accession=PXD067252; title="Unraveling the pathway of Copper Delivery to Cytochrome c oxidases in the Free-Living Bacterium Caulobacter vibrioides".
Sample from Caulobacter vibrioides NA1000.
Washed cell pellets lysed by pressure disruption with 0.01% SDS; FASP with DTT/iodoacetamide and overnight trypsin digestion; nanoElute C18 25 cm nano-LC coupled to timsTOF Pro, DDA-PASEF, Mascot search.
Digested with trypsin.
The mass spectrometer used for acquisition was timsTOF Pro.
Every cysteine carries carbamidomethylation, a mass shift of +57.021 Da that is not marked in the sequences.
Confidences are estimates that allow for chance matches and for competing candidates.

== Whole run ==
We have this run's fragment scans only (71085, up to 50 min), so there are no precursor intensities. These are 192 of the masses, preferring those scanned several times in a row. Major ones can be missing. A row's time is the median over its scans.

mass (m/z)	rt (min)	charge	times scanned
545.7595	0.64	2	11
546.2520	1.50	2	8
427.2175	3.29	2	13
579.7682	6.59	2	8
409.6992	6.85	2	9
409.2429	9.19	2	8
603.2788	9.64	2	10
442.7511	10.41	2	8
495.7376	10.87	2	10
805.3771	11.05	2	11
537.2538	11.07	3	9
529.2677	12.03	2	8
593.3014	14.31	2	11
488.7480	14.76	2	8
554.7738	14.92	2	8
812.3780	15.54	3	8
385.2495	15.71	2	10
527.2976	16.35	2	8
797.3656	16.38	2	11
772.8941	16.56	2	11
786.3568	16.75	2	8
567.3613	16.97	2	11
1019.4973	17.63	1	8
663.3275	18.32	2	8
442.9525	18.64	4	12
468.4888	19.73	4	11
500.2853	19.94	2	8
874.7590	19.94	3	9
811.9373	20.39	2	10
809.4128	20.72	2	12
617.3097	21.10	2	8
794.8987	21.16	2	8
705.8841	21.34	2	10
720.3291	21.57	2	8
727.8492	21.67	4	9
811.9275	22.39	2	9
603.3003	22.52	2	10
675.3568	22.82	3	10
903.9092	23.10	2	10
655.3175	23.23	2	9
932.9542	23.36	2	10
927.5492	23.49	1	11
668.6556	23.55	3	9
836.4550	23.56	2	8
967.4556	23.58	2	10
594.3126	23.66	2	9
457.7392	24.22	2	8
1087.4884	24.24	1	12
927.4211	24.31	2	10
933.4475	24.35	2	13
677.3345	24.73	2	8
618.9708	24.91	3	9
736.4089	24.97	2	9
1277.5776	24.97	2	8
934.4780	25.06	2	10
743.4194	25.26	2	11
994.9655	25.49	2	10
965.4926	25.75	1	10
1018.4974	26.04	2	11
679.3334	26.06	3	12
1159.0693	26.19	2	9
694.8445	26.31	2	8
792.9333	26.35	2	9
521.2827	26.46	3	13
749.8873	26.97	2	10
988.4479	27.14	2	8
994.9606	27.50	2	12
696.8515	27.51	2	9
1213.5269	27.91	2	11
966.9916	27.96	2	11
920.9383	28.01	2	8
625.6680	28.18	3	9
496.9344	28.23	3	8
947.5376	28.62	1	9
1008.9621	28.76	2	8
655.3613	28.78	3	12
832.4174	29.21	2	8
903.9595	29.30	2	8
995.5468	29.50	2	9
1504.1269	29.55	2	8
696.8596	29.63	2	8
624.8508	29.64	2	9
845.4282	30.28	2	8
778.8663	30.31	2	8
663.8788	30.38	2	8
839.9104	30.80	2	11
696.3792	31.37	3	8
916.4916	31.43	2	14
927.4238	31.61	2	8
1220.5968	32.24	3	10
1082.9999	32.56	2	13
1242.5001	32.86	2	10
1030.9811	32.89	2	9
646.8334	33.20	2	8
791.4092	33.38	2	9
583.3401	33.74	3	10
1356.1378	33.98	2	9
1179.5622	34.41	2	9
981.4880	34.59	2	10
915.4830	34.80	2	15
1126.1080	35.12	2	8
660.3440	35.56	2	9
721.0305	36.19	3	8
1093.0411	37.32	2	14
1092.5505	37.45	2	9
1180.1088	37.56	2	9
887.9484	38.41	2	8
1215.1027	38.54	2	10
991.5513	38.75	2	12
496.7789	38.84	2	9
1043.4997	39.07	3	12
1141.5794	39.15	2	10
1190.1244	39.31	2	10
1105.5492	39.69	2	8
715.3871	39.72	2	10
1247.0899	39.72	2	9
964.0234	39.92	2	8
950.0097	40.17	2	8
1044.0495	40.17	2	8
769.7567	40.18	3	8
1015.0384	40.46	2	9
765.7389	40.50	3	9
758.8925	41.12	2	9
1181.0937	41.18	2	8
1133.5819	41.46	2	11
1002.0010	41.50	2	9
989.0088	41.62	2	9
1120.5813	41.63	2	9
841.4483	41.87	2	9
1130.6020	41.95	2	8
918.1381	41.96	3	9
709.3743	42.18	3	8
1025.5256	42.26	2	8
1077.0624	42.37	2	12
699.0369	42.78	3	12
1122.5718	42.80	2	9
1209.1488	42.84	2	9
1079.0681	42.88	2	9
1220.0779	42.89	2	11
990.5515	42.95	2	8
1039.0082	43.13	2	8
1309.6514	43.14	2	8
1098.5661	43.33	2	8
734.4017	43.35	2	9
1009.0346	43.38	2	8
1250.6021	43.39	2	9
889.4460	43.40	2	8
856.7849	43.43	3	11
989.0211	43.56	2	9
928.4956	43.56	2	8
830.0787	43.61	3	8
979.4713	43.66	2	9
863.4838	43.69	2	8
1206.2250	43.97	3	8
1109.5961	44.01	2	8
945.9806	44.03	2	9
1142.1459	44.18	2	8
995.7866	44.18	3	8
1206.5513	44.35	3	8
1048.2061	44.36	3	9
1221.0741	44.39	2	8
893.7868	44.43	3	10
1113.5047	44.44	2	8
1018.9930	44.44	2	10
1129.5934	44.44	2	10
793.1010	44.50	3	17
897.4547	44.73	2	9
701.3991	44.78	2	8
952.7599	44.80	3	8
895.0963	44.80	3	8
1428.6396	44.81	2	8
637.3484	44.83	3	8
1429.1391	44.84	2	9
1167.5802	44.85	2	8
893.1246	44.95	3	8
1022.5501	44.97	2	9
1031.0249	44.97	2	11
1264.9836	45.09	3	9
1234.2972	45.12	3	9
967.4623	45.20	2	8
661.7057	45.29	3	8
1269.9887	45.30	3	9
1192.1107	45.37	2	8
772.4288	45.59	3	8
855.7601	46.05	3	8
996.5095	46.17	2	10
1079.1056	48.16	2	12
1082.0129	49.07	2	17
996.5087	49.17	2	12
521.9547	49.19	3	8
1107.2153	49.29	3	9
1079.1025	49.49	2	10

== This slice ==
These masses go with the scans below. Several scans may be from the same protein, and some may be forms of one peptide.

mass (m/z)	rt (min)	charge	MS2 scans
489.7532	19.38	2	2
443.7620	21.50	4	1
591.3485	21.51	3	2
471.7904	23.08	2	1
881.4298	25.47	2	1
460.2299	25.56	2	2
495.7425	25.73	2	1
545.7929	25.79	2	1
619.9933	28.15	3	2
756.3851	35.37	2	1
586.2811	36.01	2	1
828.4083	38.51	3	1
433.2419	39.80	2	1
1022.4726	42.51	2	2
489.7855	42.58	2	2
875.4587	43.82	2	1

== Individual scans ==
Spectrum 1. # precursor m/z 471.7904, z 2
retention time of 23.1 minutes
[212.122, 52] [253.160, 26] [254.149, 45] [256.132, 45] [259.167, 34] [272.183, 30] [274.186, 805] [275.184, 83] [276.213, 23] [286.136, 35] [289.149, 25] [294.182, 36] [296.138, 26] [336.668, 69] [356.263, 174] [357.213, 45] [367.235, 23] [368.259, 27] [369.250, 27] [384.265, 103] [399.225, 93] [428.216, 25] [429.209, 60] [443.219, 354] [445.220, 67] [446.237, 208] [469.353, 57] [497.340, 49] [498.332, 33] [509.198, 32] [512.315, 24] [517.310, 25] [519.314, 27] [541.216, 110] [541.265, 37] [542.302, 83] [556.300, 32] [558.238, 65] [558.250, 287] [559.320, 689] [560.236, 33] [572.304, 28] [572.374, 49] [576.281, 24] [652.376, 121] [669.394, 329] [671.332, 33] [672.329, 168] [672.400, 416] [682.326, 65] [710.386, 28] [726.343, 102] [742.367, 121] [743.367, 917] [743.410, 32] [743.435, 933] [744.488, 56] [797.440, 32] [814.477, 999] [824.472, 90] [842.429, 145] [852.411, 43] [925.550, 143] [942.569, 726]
First choice: KAALLGDVR
Probability correct: 0.99
Protein: DNA topoisomerase 4 subunit A (parC, O54478)
Assigned peaks: b3-NH3 254.149, y2 274.186, a4 356.263, b4-NH3 367.235, internal AALL 369.250, b4 384.265, y8-NH3++ 399.225, y4-NH3 429.209, y4 446.237, b5 497.340, y5-NH3 542.302, y5 559.320, b7-NH3 652.376, b7 669.394, y6 672.400, y7 743.435, y8-NH3 797.440, y8 814.477, precursor 942.569

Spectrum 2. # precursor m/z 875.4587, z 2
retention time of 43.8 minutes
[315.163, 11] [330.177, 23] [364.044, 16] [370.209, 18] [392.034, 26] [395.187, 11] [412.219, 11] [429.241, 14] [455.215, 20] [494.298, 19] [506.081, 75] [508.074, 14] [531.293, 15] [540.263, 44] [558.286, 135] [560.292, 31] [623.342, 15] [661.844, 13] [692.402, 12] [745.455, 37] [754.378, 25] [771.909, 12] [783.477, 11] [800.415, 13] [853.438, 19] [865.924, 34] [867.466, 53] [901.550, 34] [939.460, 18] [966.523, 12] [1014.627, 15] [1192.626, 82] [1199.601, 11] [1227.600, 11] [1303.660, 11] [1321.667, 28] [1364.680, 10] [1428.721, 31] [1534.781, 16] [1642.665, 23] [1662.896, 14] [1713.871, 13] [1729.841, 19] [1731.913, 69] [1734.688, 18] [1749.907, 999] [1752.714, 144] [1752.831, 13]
First choice: SKNVEPEVLMESLFK
Probability correct: 0.99
Protein: DNA topoisomerase 4 subunit A (parC, O54478)
Assigned peaks: b3 330.177, b4-NH3 412.219, b4 429.241, y4 494.298, b5 558.286, y5 623.342, y6 754.378, y7 867.466, y8 966.523, y10 1192.626, y11-H2O 1303.660, y11 1321.667, y13 1534.781, y14 1662.896, precursor 1749.907

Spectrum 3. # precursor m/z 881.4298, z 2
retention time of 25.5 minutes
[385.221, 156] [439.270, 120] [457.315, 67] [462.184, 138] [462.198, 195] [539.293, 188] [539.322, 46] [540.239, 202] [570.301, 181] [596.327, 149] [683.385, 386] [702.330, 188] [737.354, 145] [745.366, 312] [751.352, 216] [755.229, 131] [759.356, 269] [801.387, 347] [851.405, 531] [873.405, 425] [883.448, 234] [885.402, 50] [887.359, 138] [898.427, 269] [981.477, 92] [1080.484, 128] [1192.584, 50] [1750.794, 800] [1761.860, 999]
First choice: MNKPVLPPPGGPDDGDR
Probability correct: 0.60
Protein: DNA topoisomerase 4 subunit A (parC, O54478), if the peptide is right
Assigned peaks: y4 462.198, y11++ 540.239, b5 570.301, b6 683.385, precursor 1761.860

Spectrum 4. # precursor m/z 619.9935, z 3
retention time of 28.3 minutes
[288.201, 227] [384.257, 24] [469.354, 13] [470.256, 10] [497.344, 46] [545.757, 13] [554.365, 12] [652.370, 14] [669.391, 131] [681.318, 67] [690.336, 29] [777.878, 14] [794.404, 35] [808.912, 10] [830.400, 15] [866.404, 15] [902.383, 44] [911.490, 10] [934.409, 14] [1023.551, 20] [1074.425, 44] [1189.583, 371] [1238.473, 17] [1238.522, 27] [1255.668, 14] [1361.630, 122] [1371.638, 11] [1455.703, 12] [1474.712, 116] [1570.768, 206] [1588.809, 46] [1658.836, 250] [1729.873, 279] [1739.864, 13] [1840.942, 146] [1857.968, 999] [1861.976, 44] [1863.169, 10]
Against scan 1, the neutral mass is about 915.39 Da heavier. The peaks in common include that scan's b4, b5 and b7. Shifted by that mass: scan 1's y2 to 1189.583 (y10 here), y4 to 1361.630 (y12 here), y5 to 1474.712 (y13 here), y7 to 1658.836 (y15 here), y8 to 1729.873 (y16 here).
First choice: KAALLGDVRDESAEDIR
Probability correct: 0.99
Protein: DNA topoisomerase 4 subunit A (parC, O54478)
Assigned peaks: y2 288.201, b4 384.257, b5 497.344, y9++ 545.757, b6 554.365, b7-NH3 652.370, b7 669.391, y12++ 681.318, y6 690.336, y14++ 794.404, y8 934.409, y10 1189.583, b12 1255.668, y12 1361.630, y13 1474.712, b15 1570.768, y15 1658.836, y16 1729.873, precursor 1857.968

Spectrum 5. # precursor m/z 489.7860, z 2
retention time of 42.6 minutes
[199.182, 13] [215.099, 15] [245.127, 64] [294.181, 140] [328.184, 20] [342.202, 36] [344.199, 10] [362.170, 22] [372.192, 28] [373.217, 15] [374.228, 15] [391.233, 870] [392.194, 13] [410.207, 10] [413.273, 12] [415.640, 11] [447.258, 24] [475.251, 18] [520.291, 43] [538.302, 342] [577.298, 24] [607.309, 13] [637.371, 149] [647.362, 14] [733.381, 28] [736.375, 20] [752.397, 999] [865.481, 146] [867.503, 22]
First choice: IIDVFPFK
Probability correct: 0.99
Protein: DNA topoisomerase 4 subunit A (parC, O54478)
Assigned peaks: a2 199.182, internal FP 245.127, y2 294.181, internal IDV 328.184, b3 342.202, internal VFP 344.199, internal DVF 362.170, y3 391.233, internal FPF 392.194, internal IDVF 475.251, y4-H2O 520.291, y4 538.302, y5 637.371, y6 752.397, y7 865.481

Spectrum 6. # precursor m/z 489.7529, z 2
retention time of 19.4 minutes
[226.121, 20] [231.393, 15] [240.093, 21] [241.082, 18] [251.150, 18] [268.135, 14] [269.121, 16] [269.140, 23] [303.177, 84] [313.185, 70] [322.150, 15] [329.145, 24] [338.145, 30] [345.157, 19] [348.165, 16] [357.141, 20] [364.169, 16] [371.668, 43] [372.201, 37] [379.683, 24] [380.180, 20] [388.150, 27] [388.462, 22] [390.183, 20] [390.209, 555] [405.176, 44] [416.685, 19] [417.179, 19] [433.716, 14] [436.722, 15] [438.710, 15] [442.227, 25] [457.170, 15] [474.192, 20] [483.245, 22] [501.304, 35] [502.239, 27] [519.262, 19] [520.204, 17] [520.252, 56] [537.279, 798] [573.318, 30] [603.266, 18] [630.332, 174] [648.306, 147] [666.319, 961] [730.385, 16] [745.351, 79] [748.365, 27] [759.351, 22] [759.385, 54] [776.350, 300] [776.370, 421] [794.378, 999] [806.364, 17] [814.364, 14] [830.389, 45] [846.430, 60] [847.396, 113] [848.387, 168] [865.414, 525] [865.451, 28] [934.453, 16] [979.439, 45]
First choice: LAQEFSQR
Probability correct: 0.99
Protein: DNA topoisomerase 4 subunit A (parC, O54478)
Assigned peaks: y4++ 269.140, y2 303.177, b3 313.185, internal AQE 329.145, y3-H2O 372.201, y3 390.209, internal QEF 405.176, b4 442.227, y4-H2O 519.262, y4-NH3 520.252, y4 537.279, y5-H2O 648.306, y5 666.319, y6-H2O 776.370, y6 794.378, y7-H2O 847.396, y7-NH3 848.387, y7 865.414

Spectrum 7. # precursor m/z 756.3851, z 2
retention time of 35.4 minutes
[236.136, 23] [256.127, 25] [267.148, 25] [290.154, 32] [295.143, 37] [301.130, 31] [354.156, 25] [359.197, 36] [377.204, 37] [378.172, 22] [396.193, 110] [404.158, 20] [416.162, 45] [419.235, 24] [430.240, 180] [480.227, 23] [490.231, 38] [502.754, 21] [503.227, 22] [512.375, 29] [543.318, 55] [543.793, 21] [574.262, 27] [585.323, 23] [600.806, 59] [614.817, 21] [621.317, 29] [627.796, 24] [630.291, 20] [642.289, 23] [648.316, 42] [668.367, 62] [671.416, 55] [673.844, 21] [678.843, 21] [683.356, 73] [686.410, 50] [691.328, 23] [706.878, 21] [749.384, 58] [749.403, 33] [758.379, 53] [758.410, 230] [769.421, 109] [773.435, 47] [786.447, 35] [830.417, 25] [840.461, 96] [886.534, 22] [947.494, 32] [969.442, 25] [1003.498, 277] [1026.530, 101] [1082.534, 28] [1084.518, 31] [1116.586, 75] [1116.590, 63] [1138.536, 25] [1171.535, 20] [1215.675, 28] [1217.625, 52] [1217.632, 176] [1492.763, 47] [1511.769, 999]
First choice: FFTLGCDKLPSAR
Probability correct: 0.99
Protein: DNA topoisomerase 4 subunit A (parC, O54478)
Assigned peaks: internal PSA 256.127, a2 267.148, b2 295.143, b3 396.193, internal CDK 404.158, y4 430.240, y5 543.318, y11-NH3++ 600.806, y6 671.416, y12-H2O++ 673.844, y7-NH3 769.421, y7 786.447, b8 969.442, y9 1003.498, b9 1082.534, y10 1116.586, y11 1217.632, precursor 1511.769

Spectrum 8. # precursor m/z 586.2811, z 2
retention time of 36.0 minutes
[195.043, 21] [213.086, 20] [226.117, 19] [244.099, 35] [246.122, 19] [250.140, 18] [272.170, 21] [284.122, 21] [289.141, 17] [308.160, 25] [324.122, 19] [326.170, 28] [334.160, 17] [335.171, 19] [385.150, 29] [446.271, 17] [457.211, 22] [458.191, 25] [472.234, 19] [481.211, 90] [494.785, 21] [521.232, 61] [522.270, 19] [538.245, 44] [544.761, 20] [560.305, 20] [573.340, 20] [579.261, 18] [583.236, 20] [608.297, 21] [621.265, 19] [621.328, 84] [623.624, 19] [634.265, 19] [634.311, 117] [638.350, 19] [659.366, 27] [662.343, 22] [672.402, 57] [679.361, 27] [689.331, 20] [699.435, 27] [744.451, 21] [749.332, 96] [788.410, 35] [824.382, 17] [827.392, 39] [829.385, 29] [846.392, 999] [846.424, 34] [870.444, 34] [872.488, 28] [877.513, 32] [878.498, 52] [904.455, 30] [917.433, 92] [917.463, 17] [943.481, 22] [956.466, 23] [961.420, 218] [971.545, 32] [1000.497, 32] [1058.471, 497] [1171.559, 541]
First choice: LPDPDICWR
Probability correct: 0.99
Protein: Uncharacterized protein (CCNA_01801, A0A0H3CAC3)
Assigned peaks: internal PD 213.086, b3-H2O 308.160, b3 326.170, y7++ 481.211, y3 521.232, b5 538.245, y4 634.311, y5 749.332, y6 846.392, y7 961.420, y8 1058.471, precursor 1171.559

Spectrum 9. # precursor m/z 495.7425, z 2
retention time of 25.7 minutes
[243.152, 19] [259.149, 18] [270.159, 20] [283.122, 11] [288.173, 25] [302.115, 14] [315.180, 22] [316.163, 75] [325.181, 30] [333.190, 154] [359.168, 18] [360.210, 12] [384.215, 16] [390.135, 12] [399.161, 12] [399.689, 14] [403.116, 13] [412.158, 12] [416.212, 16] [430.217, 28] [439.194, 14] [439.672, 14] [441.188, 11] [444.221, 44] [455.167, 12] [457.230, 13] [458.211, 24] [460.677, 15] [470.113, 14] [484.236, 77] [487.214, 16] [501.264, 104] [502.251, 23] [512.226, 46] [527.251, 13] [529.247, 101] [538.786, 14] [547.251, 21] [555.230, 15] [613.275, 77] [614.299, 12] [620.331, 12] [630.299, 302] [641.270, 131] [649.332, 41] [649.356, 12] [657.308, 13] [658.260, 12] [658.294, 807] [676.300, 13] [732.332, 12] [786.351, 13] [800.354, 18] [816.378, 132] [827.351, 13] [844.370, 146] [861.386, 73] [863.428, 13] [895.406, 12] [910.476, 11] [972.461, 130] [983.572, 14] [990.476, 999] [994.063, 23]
First choice: RDWAEWK
Probability correct: 0.95
Protein: DNA topoisomerase 4 subunit A (parC, O54478)
Assigned peaks: y2-H2O 315.180, y2-NH3 316.163, y2 333.190, a3 430.217, b3-NH3 441.188, y3-H2O 444.221, b3 458.211, b4-NH3 512.226, b4 529.247, a5 630.299, b5-NH3 641.270, b5 658.294, a6 816.378, b6-NH3 827.351, b6 844.370, precursor 990.476

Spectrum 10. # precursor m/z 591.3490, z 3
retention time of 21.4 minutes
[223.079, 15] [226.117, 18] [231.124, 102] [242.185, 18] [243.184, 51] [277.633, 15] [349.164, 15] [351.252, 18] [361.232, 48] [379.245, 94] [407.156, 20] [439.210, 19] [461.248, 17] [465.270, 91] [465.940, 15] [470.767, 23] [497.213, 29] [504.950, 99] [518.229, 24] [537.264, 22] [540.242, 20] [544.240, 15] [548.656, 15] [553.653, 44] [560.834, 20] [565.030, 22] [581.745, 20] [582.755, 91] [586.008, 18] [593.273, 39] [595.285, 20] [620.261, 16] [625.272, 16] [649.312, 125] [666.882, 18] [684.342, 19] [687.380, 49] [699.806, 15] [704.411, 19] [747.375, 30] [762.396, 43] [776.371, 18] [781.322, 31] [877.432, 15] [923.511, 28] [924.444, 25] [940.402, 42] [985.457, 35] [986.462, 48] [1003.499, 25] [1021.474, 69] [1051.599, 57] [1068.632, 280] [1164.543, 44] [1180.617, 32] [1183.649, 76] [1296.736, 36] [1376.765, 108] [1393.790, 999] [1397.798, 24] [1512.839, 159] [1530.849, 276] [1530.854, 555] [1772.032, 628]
First choice: IKHPLDKPRPTGVTGR
Probability correct: 0.90
Protein: DNA topoisomerase 4 subunit A (parC, O54478)
Assigned peaks: b2 242.185, a3 351.252, b3-H2O 361.232, b3 379.245, y13+++ 465.270, y9++ 470.767, y15+++ 553.653, y7 687.380, b6 704.411, y9-NH3 923.511, y10-NH3 1051.599, y10 1068.632, y11 1183.649, y12 1296.736, y13-NH3 1376.765, y13 1393.790, y14-H2O 1512.839, y14 1530.849, precursor 1772.032

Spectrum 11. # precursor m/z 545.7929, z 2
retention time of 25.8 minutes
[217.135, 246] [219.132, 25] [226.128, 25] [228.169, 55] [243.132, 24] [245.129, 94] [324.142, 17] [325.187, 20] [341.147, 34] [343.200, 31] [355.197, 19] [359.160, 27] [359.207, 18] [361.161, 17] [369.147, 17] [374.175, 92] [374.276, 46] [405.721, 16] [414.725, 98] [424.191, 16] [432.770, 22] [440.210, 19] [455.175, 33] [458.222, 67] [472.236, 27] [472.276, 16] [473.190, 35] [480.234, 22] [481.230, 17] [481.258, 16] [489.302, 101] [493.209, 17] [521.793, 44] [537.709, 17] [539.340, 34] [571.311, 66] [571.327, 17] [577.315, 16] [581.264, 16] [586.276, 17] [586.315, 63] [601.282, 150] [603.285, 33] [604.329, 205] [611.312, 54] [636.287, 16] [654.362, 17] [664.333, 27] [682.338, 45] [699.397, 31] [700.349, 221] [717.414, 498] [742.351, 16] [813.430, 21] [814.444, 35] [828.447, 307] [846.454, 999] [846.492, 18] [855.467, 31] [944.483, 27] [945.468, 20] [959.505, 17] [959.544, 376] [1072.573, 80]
First choice: MIELDDKVK
Probability correct: 0.99
Protein: DNA topoisomerase 4 subunit A (parC, O54478)
Assigned peaks: a2 217.135, y2-H2O 228.169, internal IE 243.132, b2 245.129, y6++ 359.207, b3 374.175, y3 374.276, y7-H2O++ 414.725, internal DDKV 458.222, internal LDDK 472.236, y4-NH3 472.276, internal ELDD 473.190, y4 489.302, y5-H2O 586.315, y5 604.329, y6-H2O 699.397, y6 717.414, y7-H2O 828.447, y7 846.454, b8 944.483, y8 959.544

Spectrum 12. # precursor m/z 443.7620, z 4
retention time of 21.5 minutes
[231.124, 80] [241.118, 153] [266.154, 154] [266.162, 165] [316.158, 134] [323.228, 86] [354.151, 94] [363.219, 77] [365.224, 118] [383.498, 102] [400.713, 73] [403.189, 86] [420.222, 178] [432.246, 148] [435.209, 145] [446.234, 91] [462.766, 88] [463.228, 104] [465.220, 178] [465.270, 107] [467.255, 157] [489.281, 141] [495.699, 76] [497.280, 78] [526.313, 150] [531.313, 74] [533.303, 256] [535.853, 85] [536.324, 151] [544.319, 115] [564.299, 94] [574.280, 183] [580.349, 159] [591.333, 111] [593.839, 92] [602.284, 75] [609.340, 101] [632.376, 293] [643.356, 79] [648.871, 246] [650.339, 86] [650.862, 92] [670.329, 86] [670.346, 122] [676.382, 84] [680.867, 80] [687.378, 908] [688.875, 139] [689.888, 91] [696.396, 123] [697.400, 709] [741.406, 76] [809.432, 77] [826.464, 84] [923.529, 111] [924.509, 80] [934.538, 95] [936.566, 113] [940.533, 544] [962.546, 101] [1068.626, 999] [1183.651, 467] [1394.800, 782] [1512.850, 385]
Same neutral mass as scan 10, in a different charge state and at about the same time. Recurring here: scan 10's y7, y10, y11 and y13+++.
First choice: IKHPLDKPRPTGVTGR
Probability correct: 0.99
Protein: DNA topoisomerase 4 subunit A (parC, O54478)
Assigned peaks: internal KH 266.162, y3-NH3 316.158, internal HPLD 463.228, y13+++ 465.270, y5 489.281, internal DKPR 497.280, b15+++ 533.303, y12++ 648.871, y7-NH3 670.346, y7 687.378, y13++ 697.400, y8-NH3 826.464, y9 940.533, y10 1068.626, y11 1183.651, y14-H2O 1512.850

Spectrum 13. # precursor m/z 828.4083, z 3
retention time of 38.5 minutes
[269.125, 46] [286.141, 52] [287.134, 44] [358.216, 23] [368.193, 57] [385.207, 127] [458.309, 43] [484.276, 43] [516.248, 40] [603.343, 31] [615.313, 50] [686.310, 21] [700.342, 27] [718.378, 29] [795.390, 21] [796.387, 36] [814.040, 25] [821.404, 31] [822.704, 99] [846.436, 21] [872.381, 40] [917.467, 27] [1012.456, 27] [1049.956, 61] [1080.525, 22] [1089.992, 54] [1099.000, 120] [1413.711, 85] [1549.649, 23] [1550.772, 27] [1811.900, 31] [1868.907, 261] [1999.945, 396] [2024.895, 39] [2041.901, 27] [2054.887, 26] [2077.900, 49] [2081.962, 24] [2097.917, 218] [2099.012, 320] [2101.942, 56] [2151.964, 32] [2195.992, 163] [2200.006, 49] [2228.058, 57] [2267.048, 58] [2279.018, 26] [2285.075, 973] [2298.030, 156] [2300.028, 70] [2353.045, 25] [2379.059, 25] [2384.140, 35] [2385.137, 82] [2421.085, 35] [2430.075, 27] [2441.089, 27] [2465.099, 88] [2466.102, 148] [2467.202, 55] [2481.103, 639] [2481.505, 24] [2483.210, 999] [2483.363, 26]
First choice: VVGEVMGNFHPHGDASIYDALVR
Probability correct: 0.90
Protein: DNA topoisomerase 4 subunit A (parC, O54478)
Assigned peaks: internal VGE 286.141, b4 385.207, y4 458.309, b5 484.276, b6 615.313, y22+++ 795.390, y13 1413.711, y14 1550.772, y17 1868.907, y18 1999.945, y19 2099.012, y20 2228.058, y21-H2O 2267.048, y21 2285.075, y22 2384.140, y22 13C 2385.137, precursor 2483.210

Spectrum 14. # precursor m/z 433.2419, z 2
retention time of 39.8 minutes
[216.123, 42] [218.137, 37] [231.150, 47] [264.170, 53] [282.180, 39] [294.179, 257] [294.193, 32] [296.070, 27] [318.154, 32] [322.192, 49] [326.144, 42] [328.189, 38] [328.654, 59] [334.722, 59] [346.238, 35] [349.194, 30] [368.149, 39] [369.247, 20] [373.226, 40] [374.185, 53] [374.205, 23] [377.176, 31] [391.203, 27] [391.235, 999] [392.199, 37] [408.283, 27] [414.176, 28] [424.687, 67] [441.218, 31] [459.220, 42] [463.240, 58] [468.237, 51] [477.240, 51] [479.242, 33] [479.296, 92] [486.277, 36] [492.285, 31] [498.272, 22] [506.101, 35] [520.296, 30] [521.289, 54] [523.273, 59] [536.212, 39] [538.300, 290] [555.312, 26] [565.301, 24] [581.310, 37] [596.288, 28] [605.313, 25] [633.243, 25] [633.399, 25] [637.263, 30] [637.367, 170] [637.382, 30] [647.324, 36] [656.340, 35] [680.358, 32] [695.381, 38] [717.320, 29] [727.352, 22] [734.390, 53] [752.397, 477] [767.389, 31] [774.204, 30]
Against scan 5, this peptide measures about 113.09 Da lighter. The peaks in common include that scan's y2, y3, y4, y5 and y6.
First choice: IDVFPFK
Probability correct: 0.99
Protein: DNA topoisomerase 4 subunit A (parC, O54478)
Assigned peaks: y2 294.179, b3 328.189, y3-H2O 373.226, y3-NH3 374.205, y3 391.235, internal FPF 392.199, internal DVFP 459.220, y4 538.300, y5 637.367, y6-H2O 734.390, y6 752.397

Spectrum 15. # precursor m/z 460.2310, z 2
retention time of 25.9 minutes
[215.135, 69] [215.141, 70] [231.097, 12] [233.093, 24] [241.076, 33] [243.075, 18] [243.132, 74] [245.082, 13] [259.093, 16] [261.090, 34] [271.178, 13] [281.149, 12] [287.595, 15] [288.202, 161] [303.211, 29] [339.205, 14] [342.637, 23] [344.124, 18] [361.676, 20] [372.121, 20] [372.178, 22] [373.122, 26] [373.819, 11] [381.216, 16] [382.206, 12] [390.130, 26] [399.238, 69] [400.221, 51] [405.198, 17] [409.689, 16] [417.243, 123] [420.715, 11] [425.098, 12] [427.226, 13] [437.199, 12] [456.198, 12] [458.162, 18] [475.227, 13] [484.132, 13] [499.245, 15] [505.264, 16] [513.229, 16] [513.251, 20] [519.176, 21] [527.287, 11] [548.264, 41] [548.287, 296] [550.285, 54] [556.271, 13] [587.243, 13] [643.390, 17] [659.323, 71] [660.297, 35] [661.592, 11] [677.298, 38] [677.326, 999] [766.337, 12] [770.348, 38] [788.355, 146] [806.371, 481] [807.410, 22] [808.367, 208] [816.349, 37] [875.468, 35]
First choice: LEEMEIR
Probability correct: 0.99
Protein: DNA topoisomerase 4 subunit A (parC, O54478)
Assigned peaks: a2 215.141, internal EE-CO 231.097, internal EM-CO 233.093, b2 243.132, internal EE 259.093, internal EM 261.090, y2-NH3 271.178, y2 288.202, internal EEM-H2O 372.121, b3 372.178, internal EEM 390.130, y3-H2O 399.238, y3-NH3 400.221, y3 417.243, internal EEME 519.176, y4 548.287, y5-H2O 659.323, y5-NH3 660.297, y5 677.326, y6-H2O 788.355, y6 806.371

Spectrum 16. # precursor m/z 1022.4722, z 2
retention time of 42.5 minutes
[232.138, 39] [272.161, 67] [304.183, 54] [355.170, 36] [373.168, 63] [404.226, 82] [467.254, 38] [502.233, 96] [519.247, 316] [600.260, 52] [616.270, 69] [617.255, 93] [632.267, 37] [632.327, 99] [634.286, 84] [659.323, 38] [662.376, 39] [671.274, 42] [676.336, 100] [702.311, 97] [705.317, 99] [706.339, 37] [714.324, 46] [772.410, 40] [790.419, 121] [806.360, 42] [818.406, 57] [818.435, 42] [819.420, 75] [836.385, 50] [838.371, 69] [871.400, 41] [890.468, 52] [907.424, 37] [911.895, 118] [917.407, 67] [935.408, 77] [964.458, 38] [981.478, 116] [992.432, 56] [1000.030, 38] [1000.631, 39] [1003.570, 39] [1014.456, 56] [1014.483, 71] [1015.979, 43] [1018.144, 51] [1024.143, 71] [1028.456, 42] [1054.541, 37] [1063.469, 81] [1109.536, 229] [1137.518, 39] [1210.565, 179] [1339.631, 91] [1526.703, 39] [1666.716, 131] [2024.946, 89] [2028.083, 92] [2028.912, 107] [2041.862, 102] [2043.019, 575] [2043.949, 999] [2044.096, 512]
First choice: DGLSFNAETGAYWIDTAGR
Probability correct: 0.99
Protein: DNA topoisomerase 4 subunit A (parC, O54478)
Assigned peaks: y2 232.138, b4 373.168, y4 404.226, b5-H2O 502.233, y5 519.247, b6-H2O 616.270, b6-NH3 617.255, y6 632.327, b6 634.286, b7 705.317, y7 818.406, y15++ 836.385, y16-NH3++ 871.400, b9-H2O 917.407, b9 935.408, y8-NH3 964.458, y8 981.478, b10 992.432, b11 1063.469, y10 1109.536, y11 1210.565, y12 1339.631

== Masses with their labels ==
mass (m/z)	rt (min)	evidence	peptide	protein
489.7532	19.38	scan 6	LAQEFSQR	parC
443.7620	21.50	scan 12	IKHPLDKPRPTGVTGR	parC
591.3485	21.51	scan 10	IKHPLDKPRPTGVTGR	parC
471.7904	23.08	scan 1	KAALLGDVR	parC
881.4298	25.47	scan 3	MNKPVLPPPGGPDDGDR (uncertain)	parC, if the peptide is right
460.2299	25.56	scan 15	LEEMEIR	parC
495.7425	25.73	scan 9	RDWAEWK	parC
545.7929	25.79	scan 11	MIELDDKVK	parC
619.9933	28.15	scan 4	KAALLGDVRDESAEDIR	parC
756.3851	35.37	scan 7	FFTLGCDKLPSAR	parC
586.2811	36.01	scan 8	LPDPDICWR	Uncharacterized protein (A0A0H3CAC3)
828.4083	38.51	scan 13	VVGEVMGNFHPHGDASIYDALVR	parC
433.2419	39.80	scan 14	IDVFPFK	parC
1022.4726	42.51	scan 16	DGLSFNAETGAYWIDTAGR	parC
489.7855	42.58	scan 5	IIDVFPFK	parC
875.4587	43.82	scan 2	SKNVEPEVLMESLFK	parC

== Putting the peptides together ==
- Scans 1, 2, 4, 5, 6, 7, 9, 10, 11, 12, 13, 14, 15 and 16: 13 peptides of DNA topoisomerase 4 subunit A (parC, O54478). These scans cover residues 79-109, 295-311, 318-332, 443-449, 490-505, 581-593, 602-618, 707-725 and 727-733 of its 759 residues. Scan 3 may belong here too.